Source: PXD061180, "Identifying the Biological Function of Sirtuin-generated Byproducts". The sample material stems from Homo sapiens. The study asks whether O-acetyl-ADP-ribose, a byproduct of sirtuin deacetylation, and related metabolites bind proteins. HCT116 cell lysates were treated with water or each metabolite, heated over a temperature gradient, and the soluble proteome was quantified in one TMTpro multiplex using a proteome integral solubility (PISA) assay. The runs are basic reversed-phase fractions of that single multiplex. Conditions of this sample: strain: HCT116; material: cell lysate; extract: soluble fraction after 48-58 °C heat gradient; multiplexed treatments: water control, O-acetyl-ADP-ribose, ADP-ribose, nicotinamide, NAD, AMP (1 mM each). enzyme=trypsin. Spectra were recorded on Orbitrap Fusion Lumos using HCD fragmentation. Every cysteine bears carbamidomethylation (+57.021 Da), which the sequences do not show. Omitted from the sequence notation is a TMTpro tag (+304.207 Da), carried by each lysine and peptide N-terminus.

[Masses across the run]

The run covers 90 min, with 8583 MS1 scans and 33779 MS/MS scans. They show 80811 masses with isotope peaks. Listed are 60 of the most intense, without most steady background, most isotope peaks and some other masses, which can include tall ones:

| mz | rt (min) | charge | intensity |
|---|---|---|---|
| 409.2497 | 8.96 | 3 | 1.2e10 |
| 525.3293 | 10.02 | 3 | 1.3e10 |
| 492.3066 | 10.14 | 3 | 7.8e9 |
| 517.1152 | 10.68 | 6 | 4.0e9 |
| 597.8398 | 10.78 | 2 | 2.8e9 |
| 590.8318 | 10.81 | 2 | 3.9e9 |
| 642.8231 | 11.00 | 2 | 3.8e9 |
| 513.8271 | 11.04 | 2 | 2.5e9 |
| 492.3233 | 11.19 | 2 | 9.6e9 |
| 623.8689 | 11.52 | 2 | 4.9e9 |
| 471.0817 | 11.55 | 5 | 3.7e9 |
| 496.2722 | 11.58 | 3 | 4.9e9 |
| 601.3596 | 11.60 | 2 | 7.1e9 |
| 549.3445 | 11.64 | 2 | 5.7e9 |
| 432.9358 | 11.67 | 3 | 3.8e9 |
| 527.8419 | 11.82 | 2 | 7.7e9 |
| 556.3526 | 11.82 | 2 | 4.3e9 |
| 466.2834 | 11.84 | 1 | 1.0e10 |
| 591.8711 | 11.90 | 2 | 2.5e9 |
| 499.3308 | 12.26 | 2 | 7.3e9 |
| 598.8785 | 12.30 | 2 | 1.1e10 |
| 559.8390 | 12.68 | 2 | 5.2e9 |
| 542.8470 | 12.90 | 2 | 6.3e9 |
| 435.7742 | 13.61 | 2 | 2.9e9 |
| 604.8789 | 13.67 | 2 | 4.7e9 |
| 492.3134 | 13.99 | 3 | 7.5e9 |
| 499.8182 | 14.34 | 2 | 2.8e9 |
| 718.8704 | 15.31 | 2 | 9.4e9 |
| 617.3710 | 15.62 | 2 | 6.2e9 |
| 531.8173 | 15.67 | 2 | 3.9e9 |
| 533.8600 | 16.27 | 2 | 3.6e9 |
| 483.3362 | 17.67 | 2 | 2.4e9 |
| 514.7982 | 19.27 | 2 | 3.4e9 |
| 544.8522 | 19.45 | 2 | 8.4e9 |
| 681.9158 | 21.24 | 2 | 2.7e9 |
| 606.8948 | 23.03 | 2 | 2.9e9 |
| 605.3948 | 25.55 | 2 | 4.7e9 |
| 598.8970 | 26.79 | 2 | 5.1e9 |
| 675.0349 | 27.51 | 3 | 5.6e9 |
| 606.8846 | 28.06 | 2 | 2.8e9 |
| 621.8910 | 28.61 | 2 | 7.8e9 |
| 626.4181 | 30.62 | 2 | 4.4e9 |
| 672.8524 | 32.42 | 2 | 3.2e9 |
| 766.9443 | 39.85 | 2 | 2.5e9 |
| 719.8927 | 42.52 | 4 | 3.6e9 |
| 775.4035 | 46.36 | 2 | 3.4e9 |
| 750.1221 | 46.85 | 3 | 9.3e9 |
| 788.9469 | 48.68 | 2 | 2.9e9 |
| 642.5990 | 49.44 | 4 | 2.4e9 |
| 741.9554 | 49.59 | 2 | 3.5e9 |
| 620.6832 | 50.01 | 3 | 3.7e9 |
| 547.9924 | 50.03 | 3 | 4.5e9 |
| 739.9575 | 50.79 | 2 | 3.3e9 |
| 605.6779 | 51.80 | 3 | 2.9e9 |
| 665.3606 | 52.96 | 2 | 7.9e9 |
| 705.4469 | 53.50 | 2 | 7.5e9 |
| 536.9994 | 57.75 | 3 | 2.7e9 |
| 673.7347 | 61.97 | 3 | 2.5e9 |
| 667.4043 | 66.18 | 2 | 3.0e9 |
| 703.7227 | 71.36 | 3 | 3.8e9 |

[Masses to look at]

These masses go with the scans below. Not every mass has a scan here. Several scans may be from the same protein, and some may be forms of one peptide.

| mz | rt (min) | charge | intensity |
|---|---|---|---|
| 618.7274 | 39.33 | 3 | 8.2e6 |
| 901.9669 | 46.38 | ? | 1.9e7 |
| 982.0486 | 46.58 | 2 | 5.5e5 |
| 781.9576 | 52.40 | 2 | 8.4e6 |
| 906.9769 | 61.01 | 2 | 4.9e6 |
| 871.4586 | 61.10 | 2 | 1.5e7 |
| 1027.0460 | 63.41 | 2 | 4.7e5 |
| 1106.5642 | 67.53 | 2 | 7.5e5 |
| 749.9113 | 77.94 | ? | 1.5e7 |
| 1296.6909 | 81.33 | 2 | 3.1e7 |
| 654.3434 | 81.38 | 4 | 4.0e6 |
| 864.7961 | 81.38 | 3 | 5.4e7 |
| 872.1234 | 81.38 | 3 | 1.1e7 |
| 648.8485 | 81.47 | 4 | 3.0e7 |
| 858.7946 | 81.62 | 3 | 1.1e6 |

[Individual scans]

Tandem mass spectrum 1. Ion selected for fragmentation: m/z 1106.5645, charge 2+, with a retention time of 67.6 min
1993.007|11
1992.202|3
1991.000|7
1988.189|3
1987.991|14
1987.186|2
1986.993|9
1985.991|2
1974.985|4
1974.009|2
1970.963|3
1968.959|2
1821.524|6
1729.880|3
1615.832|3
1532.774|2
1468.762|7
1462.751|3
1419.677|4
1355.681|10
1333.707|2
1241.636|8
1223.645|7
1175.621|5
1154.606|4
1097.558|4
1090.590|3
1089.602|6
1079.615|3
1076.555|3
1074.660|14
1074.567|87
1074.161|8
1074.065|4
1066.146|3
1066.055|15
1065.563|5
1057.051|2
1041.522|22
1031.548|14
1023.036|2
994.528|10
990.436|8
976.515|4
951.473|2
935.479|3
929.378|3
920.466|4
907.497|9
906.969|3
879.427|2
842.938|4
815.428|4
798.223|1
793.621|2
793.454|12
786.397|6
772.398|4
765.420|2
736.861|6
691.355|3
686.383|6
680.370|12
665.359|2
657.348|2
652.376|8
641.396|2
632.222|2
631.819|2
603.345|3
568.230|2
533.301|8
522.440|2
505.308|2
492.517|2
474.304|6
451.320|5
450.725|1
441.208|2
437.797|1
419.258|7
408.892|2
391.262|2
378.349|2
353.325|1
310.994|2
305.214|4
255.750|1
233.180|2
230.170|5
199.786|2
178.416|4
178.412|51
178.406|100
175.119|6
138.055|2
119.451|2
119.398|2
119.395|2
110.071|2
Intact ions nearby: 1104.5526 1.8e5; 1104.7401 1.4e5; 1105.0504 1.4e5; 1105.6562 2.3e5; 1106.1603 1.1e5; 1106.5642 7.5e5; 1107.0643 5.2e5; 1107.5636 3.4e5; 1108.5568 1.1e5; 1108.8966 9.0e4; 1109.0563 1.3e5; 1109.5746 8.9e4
Ions assigned: {"y1": 175.119, "whole tag": 305.214, "a1": 391.262, "b1": 419.258, "y4": 474.304, "a2": 505.308, "b2": 533.301, "y5": 603.345, "a3": 652.376, "b3": 680.370, "y6-64": 686.383, "b4": 793.454, "y7-64": 815.428, "y7": 879.427, "b5": 907.497, "b6-18": 976.515, "b6": 994.528, "y9-64": 1041.522, "prec-64(2+)": 1074.567, "b7-18": 1089.602, "b7-17": 1090.590, "prec-18(2+)": 1097.558, "y10-64": 1154.606, "y11-64": 1241.636, "b9": 1333.707, "y12-64": 1355.681, "y12": 1419.677, "b10": 1462.751, "y13-64": 1468.762, "y13": 1532.774, "y14-64": 1615.832, "y15-64": 1729.880, "b15-64": 1974.009}
Shortlist: {"NNFLNSLPEEM(ox)ESLVR": "very high"}
Source protein: Leucine-rich repeat-containing protein 40 (LRRC40, Q9H9A6)

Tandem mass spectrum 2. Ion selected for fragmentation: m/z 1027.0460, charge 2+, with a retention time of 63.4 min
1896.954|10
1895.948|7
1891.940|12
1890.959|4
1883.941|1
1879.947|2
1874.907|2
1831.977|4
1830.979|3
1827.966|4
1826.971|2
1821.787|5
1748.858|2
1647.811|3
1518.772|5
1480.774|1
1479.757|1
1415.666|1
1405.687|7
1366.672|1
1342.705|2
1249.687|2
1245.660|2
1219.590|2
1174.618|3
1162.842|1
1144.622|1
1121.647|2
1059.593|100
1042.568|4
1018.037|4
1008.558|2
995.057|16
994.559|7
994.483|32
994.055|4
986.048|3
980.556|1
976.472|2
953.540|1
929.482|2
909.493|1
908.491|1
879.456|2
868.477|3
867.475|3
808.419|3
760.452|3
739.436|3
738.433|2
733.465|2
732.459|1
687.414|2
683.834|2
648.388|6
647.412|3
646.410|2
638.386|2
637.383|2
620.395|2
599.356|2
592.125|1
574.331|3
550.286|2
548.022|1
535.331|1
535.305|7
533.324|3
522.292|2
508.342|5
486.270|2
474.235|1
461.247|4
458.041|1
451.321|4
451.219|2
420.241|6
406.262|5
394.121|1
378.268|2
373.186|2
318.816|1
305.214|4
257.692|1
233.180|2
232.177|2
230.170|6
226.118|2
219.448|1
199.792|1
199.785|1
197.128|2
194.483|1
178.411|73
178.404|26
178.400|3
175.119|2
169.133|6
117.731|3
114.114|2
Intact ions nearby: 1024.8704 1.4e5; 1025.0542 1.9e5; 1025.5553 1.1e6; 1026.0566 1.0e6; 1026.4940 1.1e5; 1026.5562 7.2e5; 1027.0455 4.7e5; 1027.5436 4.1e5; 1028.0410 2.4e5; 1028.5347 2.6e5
Ions assigned: {"y1": 175.119, "whole tag": 305.214, "int. PQF": 373.186, "a1": 378.268, "b1": 406.262, "y5": 461.247, "int. PQFI": 486.270, "b2": 535.305, "y6": 574.331, "int. PQFII": 599.356, "a3": 620.395, "b3": 648.388, "y7": 687.414, "b4": 808.419, "b5": 879.456, "b6-18": 976.472, "b6": 994.483, "prec-18(2+)": 1018.037, "y10-17": 1042.568, "y10": 1059.593, "y11": 1174.618, "b8": 1219.590, "y12": 1245.660, "b9": 1366.672, "y13": 1405.687, "b10": 1479.757, "y14": 1518.772, "y15": 1647.811}
Shortlist: {"TEICADPQFIIGGATR": "high"}
Source protein: Calpain-2 catalytic subunit (CAPN2, P17655)

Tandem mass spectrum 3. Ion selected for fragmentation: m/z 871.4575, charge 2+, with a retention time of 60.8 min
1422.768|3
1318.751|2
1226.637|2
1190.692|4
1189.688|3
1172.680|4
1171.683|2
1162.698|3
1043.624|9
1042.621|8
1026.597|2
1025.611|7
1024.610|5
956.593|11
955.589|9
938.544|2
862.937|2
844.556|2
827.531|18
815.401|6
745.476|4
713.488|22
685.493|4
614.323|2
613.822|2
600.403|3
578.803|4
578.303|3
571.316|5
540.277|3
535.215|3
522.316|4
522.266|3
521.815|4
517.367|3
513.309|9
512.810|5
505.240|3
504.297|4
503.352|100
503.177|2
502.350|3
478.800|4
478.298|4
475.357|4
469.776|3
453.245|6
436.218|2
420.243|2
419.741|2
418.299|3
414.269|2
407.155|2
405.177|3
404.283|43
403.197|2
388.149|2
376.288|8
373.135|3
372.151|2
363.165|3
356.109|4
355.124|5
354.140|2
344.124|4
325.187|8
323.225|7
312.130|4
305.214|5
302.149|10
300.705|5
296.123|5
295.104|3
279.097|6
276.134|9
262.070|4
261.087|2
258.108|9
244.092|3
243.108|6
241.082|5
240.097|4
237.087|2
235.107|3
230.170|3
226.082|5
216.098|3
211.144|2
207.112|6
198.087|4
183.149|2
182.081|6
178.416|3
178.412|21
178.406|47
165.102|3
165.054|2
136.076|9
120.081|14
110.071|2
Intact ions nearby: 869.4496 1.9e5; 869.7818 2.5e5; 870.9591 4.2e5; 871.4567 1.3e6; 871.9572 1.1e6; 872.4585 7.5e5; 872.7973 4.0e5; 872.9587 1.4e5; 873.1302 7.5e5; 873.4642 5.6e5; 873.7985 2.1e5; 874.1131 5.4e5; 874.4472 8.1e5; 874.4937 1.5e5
Ions assigned: {"imm F": 120.081, "imm Y": 136.076, "y1": 182.081, "int. PL-28": 183.149, "int. QS-18": 198.087, "int. SF-28": 207.112, "int. PL": 211.144, "int. QS": 216.098, "int. EN-18": 226.082, "int. SF": 235.107, "int. QE-18": 240.097, "int. NQ": 243.108, "int. EN": 244.092, "int. QE": 258.108, "int. FQ": 276.134, "y2-17": 279.097, "y2": 296.123, "whole tag": 305.214, "int. PLN": 325.187, "int. QEN-18": 354.140, "int. QSF": 363.165, "int. QEN": 372.151, "a1": 376.288, "b1": 404.283, "int. FQE": 405.177, "y3-18": 407.155, "int. PLNQ": 453.245, "a2": 475.357, "b2": 503.352, "y4-18": 535.215, "int. PLNQS": 540.277, "b3": 600.403, "a4": 685.493, "b4": 713.488, "b5": 827.531, "prec-17(2+)": 862.937, "b6": 955.589, "b7-18": 1024.610, "b7": 1042.621, "b7 13C": 1043.624, "b8-18": 1171.683, "b8": 1189.688, "b8 13C": 1190.692}
Shortlist: {"VVPLNQSFQENY": "very high"}
Source protein: Calpain-2 catalytic subunit (CAPN2, P17655)

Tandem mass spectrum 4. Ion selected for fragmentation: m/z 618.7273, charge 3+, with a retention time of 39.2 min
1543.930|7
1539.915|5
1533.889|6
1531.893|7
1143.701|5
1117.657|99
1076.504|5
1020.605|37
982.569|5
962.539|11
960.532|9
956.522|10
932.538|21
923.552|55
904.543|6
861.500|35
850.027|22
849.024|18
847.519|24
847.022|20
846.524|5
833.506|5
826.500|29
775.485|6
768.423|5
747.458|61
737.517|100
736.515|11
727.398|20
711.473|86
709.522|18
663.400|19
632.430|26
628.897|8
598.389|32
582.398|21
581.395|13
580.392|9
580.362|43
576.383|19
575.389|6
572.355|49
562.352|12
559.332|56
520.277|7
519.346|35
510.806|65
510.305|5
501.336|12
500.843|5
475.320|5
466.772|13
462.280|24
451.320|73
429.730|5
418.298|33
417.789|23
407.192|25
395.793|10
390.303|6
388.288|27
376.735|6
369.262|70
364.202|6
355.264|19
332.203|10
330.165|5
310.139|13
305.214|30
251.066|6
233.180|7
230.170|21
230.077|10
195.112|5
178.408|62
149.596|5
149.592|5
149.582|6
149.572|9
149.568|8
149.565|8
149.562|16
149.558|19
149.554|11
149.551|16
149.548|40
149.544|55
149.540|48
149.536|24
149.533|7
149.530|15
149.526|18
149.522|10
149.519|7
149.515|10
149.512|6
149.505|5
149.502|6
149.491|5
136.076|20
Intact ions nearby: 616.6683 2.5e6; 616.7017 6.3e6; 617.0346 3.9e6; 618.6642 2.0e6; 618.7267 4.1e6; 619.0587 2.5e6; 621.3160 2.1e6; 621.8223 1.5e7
Ions assigned: {"whole tag": 305.214, "int. PPN(deam)": 310.139, "b1(2+)": 369.262, "int. PPPN(deam)": 407.192, "b2(2+)": 417.789, "y1": 451.320, "y5(2+)": 462.280, "y6(2+)": 510.806, "int. PPPN(deam)L": 520.277, "y7(2+)": 559.332, "b5(2+)": 572.355, "y2": 598.389, "b6(2+)": 628.897, "a1": 709.522, "y3": 711.473, "b1": 737.517, "y4": 826.500, "y5": 923.552, "y6": 1020.605, "y7": 1117.657, "b5": 1143.701}
Shortlist: {"KPPPN(deam)LFK": "very high"}
Source protein: Calpain-2 catalytic subunit (CAPN2, P17655)

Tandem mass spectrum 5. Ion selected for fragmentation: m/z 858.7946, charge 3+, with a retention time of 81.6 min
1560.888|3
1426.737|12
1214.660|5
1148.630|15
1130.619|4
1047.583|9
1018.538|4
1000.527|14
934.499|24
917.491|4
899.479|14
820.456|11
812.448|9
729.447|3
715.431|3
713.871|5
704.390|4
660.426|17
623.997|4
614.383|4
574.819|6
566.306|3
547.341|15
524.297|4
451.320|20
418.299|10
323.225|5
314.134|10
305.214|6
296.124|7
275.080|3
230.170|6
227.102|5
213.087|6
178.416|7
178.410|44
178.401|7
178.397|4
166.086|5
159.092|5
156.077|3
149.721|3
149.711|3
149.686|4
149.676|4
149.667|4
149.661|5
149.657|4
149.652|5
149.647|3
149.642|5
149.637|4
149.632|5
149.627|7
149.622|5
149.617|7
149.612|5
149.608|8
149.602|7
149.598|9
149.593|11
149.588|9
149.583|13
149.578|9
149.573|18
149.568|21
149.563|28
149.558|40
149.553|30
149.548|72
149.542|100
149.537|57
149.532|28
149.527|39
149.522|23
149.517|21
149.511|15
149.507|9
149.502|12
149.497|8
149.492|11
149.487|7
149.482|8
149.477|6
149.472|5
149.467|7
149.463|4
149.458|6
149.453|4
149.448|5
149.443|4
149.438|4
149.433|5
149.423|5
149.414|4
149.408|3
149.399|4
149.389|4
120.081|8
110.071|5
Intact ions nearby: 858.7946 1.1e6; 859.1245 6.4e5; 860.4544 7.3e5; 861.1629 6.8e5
Ions assigned: nothing assigned
Shortlist: no reliable match

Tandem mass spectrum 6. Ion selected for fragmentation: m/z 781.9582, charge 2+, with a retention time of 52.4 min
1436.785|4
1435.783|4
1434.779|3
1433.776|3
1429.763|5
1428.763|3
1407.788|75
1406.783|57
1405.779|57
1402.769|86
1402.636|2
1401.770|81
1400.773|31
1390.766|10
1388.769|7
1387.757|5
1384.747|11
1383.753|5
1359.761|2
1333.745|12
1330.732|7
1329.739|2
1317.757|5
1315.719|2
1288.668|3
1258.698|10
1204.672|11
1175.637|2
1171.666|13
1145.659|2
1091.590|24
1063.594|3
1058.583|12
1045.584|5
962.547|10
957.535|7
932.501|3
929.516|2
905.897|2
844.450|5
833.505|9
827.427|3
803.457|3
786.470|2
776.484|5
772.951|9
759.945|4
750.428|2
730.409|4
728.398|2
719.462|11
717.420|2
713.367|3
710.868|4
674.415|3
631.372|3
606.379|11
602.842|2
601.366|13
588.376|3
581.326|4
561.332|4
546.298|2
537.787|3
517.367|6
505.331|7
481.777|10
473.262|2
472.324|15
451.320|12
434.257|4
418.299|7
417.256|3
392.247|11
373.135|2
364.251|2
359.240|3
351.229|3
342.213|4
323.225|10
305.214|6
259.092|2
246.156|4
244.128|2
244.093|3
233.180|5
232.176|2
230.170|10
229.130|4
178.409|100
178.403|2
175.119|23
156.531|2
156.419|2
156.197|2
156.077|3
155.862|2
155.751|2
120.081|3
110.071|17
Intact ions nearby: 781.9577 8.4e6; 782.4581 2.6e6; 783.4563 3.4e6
Ions assigned: {"y1": 175.119, "y2-17": 229.130, "y2": 246.156, "whole tag": 305.214, "y3-17": 342.213, "y3": 359.240, "a1": 364.251, "int. NEE": 373.135, "b1": 392.247, "y4": 472.324, "b2": 505.331, "y5": 601.366, "b3": 606.379, "b4": 719.462, "y6": 730.409, "prec-18(2+)": 772.951, "y7-17": 827.427, "b5": 833.505, "y7": 844.450, "y8": 957.535, "b6": 962.547, "y9": 1058.583, "a7": 1063.594, "b7": 1091.590, "y10": 1171.666, "b8": 1204.672, "b9": 1317.757}
Shortlist: {"SLTLNEEILAR": "very high"}
Source protein: Calpain-2 catalytic subunit (CAPN2, P17655)

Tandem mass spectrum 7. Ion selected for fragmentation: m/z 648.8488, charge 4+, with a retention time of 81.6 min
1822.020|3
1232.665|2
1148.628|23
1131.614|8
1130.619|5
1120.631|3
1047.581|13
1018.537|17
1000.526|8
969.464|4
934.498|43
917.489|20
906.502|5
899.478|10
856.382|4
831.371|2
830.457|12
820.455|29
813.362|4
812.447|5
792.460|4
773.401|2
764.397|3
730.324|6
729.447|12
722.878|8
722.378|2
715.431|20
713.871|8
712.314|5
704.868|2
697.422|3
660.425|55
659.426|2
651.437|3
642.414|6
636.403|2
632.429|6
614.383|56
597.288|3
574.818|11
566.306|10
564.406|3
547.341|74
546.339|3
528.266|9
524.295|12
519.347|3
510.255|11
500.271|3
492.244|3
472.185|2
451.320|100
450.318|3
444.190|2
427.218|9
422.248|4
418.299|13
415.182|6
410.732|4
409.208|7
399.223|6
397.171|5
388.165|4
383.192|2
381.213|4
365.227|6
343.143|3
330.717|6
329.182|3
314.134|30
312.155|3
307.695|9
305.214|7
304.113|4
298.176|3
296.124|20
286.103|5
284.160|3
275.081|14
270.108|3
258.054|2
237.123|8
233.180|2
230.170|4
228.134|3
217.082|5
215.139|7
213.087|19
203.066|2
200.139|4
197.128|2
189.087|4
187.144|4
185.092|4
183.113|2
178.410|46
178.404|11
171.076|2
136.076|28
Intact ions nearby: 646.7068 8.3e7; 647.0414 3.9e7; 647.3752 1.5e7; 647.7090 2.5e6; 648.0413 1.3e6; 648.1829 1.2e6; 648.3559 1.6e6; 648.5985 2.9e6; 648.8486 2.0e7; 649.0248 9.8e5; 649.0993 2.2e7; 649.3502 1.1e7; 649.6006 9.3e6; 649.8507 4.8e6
Ions assigned: {"imm Y": 136.076, "int. TS-18": 171.076, "int. PD-28": 185.092, "int. LT-28": 187.144, "int. TS": 189.087, "int. LT-18": 197.128, "int. NL-28": 200.139, "int. SD": 203.066, "int. PD": 213.087, "int. LT": 215.139, "int. DT": 217.082, "int. NL": 228.134, "int. CN": 275.081, "int. TSD-18": 286.103, "int. TPD-18": 296.124, "int. TSD": 304.113, "whole tag": 305.214, "y2(2+)": 307.695, "int. TPD": 314.134, "int. NLT": 329.182, "int. ICN": 388.165, "int. TPDT": 415.182, "b1": 418.299, "int. LTPD": 427.218, "y1": 451.320, "a2": 519.347, "int. PDTLT": 528.266, "b2": 547.341, "y2": 614.383, "a3": 632.429, "b3-18": 642.414, "b3": 660.425, "y3-18": 697.422, "y10-18(2+)": 713.871, "y3": 715.431, "y10(2+)": 722.878, "y11-18(2+)": 764.397, "y11(2+)": 773.401, "a4": 792.460, "y4-18": 812.447, "b4": 820.455, "y4": 830.457, "y5-18": 899.478, "a5": 906.502, "y5": 917.489, "b5": 934.498, "y6-18": 1000.526, "y6": 1018.537, "b6": 1047.581, "a7": 1120.631, "b7-18": 1130.619, "y7": 1131.614, "b7": 1148.628, "y8": 1232.665}
Shortlist: {"LEICNLTPDTLTSDTYK": "very high"}
Source protein: Calpain-2 catalytic subunit (CAPN2, P17655)

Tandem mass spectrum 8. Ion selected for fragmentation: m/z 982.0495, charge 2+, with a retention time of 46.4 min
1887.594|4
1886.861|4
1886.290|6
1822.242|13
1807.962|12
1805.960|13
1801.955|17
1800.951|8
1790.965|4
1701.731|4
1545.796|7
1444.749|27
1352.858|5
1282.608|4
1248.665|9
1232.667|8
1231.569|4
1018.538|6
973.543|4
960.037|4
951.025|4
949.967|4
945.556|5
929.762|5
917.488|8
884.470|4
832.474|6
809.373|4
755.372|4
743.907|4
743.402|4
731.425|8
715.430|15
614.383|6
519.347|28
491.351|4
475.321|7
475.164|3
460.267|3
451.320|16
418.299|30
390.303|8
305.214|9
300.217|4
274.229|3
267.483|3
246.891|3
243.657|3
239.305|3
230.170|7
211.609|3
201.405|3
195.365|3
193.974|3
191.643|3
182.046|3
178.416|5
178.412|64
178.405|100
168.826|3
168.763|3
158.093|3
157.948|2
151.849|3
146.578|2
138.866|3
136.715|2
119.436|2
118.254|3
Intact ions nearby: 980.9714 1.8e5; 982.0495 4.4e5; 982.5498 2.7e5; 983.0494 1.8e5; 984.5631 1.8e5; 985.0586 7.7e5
Compared with scan 7, this peptide measures about 629.28 Da lighter. Recurring here: scan 7's b1, y1, y2, y3, y5, y6 and y8. Moved by the same mass: that scan's b7 to 519.347 (b2 here).
Ions assigned: {"whole tag": 305.214, "a1": 390.303, "b1": 418.299, "y1": 451.320, "a2": 491.351, "b2": 519.347, "y2": 614.383, "y3": 715.430, "b4": 731.425, "b5": 832.474, "y5": 917.488, "b6": 945.556, "y6": 1018.538, "y8": 1232.667, "b9": 1248.665, "y10": 1444.749, "y11": 1545.796}
Shortlist: {"LTPDTLTSDTYK": "very high"}
Source protein: Calpain-2 catalytic subunit (CAPN2, P17655)

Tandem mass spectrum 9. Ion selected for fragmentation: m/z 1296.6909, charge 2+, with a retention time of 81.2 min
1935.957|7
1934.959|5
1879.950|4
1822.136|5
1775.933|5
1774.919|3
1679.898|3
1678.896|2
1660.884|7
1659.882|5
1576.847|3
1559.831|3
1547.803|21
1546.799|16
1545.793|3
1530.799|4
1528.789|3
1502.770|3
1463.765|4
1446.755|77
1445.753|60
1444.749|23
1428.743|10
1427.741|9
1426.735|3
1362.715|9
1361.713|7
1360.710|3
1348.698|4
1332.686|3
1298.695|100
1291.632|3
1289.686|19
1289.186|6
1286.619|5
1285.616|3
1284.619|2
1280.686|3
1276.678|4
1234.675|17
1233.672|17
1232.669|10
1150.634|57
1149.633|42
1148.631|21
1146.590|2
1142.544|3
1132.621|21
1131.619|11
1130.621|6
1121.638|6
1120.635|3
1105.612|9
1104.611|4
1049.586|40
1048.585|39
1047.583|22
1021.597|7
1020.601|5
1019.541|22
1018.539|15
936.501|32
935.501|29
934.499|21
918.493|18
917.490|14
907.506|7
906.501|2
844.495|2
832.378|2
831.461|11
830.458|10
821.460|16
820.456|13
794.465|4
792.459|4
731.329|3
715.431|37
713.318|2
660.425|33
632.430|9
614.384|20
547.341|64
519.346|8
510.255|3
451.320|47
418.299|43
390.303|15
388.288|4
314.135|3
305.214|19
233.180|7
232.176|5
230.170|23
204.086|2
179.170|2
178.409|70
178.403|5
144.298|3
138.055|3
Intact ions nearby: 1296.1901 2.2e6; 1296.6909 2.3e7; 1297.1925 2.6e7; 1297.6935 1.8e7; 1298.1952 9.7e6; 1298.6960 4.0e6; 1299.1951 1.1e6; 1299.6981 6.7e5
Same neutral mass as scan 7, in a different charge state and at about the same time. Recurring here: that scan's y1, y2, y3, y4, y5, y6, y7 and y8.
Ions assigned: {"whole tag": 305.214, "int. TPD": 314.135, "a1": 390.303, "b1": 418.299, "y1": 451.320, "a2": 519.346, "b2": 547.341, "y2": 614.384, "a3": 632.430, "b3": 660.425, "y3": 715.431, "a4": 792.459, "b4": 820.456, "y4": 830.458, "a5": 906.501, "y5": 917.490, "b5": 934.499, "y6": 1018.539, "b6": 1047.583, "a7": 1120.635, "b7-18": 1130.621, "y7": 1131.619, "b7": 1148.631, "y8": 1232.669, "b9": 1360.710, "y10-18": 1426.735, "y10": 1444.749, "y11": 1545.793}
Shortlist: {"LEICNLTPDTLTSDTYK": "very high"}
Source protein: Calpain-2 catalytic subunit (CAPN2, P17655)

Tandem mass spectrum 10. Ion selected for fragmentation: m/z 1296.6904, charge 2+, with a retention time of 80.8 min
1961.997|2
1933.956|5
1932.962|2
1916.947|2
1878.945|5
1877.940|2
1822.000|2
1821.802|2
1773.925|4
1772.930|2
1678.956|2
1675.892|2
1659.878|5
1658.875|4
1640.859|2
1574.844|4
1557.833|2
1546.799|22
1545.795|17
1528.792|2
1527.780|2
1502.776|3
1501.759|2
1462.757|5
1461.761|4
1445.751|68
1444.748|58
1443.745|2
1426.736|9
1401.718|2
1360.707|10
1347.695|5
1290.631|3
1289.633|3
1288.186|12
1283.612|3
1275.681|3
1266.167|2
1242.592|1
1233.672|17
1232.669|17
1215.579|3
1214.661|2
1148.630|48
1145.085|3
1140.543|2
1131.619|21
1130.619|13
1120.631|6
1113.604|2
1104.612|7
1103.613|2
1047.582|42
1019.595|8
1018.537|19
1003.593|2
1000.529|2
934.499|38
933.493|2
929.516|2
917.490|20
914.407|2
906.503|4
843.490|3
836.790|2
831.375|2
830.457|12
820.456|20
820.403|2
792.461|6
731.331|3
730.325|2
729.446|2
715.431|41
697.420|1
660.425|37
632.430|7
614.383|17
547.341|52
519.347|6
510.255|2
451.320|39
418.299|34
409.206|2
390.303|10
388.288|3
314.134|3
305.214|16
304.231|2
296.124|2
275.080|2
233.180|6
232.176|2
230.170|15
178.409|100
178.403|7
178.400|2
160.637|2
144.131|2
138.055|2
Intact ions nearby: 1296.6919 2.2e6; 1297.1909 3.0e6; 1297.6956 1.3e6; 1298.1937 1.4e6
The same neutral mass as scan 7, at another charge. Recurring here: scan 7's y1, y2, y3, y4, y5, y6, y7 and y8.
Ions assigned: {"int. CN": 275.080, "int. TPD-18": 296.124, "whole tag": 305.214, "int. TPD": 314.134, "a1": 390.303, "b1": 418.299, "y1": 451.320, "a2": 519.347, "b2": 547.341, "y2": 614.383, "a3": 632.430, "b3": 660.425, "y3-18": 697.420, "y3": 715.431, "a4": 792.461, "b4": 820.456, "y4": 830.457, "a5": 906.503, "y5": 917.490, "b5": 934.499, "y6-18": 1000.529, "y6": 1018.537, "b6": 1047.582, "y7-18": 1113.604, "a7": 1120.631, "b7-18": 1130.619, "y7": 1131.619, "b7": 1148.630, "y8-18": 1214.661, "y8": 1232.669, "y8 13C": 1233.672, "prec-17(2+)": 1288.186, "y9": 1347.695, "b9": 1360.707, "y10-18": 1426.736, "b10-18": 1443.745, "y10": 1444.748, "y10 13C": 1445.751, "b10": 1461.761, "b10 13C": 1462.757, "y11-18": 1527.780, "y11-18 13C": 1528.792, "y11": 1545.795, "y11 13C": 1546.799, "b11": 1574.844, "y12-18": 1640.859, "y12": 1658.875, "y12 13C": 1659.878, "b12": 1675.892, "y13": 1772.930, "b14": 1877.940, "y14": 1932.962}
Shortlist: {"LEICNLTPDTLTSDTYK": "very high"}
Source protein: Calpain-2 catalytic subunit (CAPN2, P17655)

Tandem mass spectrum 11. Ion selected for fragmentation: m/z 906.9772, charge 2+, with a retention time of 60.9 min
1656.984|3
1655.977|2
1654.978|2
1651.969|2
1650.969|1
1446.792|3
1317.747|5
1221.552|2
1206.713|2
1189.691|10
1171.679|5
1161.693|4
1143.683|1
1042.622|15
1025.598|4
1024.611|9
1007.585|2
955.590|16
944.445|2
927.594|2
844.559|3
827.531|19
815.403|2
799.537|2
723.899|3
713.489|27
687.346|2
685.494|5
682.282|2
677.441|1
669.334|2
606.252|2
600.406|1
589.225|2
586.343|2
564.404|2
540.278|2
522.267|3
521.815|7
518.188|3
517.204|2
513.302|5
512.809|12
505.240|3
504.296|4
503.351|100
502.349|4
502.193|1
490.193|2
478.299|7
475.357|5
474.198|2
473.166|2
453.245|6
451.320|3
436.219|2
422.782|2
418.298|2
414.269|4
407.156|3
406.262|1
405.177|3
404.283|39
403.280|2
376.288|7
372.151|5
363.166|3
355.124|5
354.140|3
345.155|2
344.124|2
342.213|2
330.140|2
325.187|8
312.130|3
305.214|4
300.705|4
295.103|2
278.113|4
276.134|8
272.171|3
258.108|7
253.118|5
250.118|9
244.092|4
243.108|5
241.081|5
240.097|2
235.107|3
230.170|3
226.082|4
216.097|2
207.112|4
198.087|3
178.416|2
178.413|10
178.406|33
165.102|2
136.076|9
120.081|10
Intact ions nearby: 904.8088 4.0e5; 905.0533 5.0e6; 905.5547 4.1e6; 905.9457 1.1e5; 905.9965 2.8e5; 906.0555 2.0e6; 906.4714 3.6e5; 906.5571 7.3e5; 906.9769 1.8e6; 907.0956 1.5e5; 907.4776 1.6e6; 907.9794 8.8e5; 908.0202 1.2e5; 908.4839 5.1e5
Against scan 3, the neutral mass is about 71.04 Da heavier. The peaks in common include scan 3's b1, b2, b3, b4, b5, b6, b7 and b8. Shifted by that mass: that scan's y1 to 253.118 (y2 here).
Ions assigned: {"imm F": 120.081, "imm Y": 136.076, "int. QS-18": 198.087, "int. QS": 216.097, "int. EN-18": 226.082, "y2-18": 235.107, "int. QE-18": 240.097, "int. NQ": 243.108, "int. EN": 244.092, "int. NY-28": 250.118, "y2": 253.118, "int. QE": 258.108, "int. FQ": 276.134, "int. NY": 278.113, "whole tag": 305.214, "int. NQS-18": 312.130, "int. PLN": 325.187, "int. NQS": 330.140, "int. QSF-18": 345.155, "int. QEN-18": 354.140, "int. QSF": 363.166, "int. QEN": 372.151, "a1": 376.288, "b1": 404.283, "int. FQE": 405.177, "int. ENY": 407.156, "int. PLNQ": 453.245, "a2": 475.357, "b2": 503.351, "int. PLNQS": 540.278, "b3": 600.406, "y5-18": 606.252, "a4": 685.494, "int. PLNQSF": 687.346, "b4": 713.489, "a5": 799.537, "b5": 827.531, "a6": 927.594, "b6": 955.590, "b7-18": 1024.611, "b7-17": 1025.598, "b7": 1042.622, "a8": 1161.693, "b8-18": 1171.679, "b8": 1189.691, "b9": 1317.747, "b10": 1446.792}
Shortlist: {"VVPLNQSFQENYA": "very high"}
Source protein: Calpain-2 catalytic subunit (CAPN2, P17655)

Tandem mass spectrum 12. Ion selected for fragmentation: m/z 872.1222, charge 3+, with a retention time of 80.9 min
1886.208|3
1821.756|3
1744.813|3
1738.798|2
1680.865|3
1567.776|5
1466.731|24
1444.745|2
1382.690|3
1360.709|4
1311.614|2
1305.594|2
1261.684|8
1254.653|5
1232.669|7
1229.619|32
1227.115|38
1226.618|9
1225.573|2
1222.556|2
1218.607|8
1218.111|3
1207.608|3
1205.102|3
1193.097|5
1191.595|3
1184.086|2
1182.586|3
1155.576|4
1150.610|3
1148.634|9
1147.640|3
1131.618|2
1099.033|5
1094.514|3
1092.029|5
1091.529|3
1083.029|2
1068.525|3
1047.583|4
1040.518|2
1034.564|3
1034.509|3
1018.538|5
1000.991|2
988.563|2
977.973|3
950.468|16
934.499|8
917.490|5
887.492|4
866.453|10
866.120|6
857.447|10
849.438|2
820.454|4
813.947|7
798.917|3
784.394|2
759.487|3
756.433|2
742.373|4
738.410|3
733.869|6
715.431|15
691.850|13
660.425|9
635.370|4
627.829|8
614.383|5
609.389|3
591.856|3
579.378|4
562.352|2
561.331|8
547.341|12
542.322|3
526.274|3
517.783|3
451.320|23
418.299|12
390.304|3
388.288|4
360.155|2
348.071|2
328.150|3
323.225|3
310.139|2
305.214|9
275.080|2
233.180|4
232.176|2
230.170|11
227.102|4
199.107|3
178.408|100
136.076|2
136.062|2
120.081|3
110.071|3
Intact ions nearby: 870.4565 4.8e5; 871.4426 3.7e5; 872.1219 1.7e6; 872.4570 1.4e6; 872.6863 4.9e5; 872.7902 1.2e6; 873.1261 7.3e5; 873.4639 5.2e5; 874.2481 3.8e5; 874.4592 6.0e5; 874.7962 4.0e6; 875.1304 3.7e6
Relative to scan 9, this peptide measures about 21.98 Da heavier. Shared peaks include scan 9's b7, y1, y2, y3, y5, y6, y7 and y8. Shifted by that mass: scan 9's b9 to 1382.690, y10 to 1466.731, y11 to 1567.776.
Ions assigned: {"imm Y": 136.076, "whole tag": 305.214, "a1": 390.304, "b1": 418.299, "y1": 451.320, "b2": 547.341, "y2": 614.383, "b3": 660.425, "y3": 715.431, "y10(2+)": 733.869, "y11(2+)": 784.394, "b4": 820.454, "prec-18(3+)": 866.120, "prec-17(3+)": 866.453, "y5": 917.490, "b5": 934.499, "y14(2+)": 977.973, "y6": 1018.538, "y15(2+)": 1034.509, "b6": 1047.583, "y16(2+)": 1099.033, "y7": 1131.618, "b7": 1148.634, "y8": 1232.669, "b9": 1382.690, "y10": 1466.731, "y11": 1567.776, "y12": 1680.865}
Shortlist: {"LEICNLTPDTLTSDTYK with a sodium ion in place of a proton (+21.982 Da) (unlocalised)": "high"}
Source protein: Calpain-2 catalytic subunit (CAPN2, P17655)

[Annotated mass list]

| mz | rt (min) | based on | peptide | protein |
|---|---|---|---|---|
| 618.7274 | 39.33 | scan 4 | KPPPN(deam)LFK | CAPN2 |
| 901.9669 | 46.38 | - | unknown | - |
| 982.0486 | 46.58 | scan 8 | LTPDTLTSDTYK | CAPN2 |
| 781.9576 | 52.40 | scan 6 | SLTLNEEILAR | CAPN2 |
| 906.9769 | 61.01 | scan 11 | VVPLNQSFQENYA | CAPN2 |
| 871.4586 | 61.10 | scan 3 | VVPLNQSFQENY | CAPN2 |
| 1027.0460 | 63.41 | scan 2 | TEICADPQFIIGGATR | CAPN2 |
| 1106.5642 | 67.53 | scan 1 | NNFLNSLPEEM(ox)ESLVR | LRRC40 |
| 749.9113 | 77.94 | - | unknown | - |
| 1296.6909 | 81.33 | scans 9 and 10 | LEICNLTPDTLTSDTYK | CAPN2 |
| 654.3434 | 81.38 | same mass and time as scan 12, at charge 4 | LEICNLTPDTLTSDTYK + a sodium ion in place of a proton (+21.982 Da) (site open) | CAPN2 |
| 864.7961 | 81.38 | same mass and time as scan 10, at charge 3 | LEICNLTPDTLTSDTYK | CAPN2 |
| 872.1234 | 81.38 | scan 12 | LEICNLTPDTLTSDTYK with a sodium ion in place of a proton (+21.982 Da); the site is not settled | CAPN2 |
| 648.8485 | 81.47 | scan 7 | LEICNLTPDTLTSDTYK | CAPN2 |
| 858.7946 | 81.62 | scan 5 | unknown | - |

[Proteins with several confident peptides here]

- Scans 2, 3, 4, 6, 7, 8, 9, 10, 11 and 12: 7 peptides of Calpain-2 catalytic subunit (CAPN2, P17655). These scans cover residues 79-94, 113-136, 219-226 and 338-354 of its 700 residues.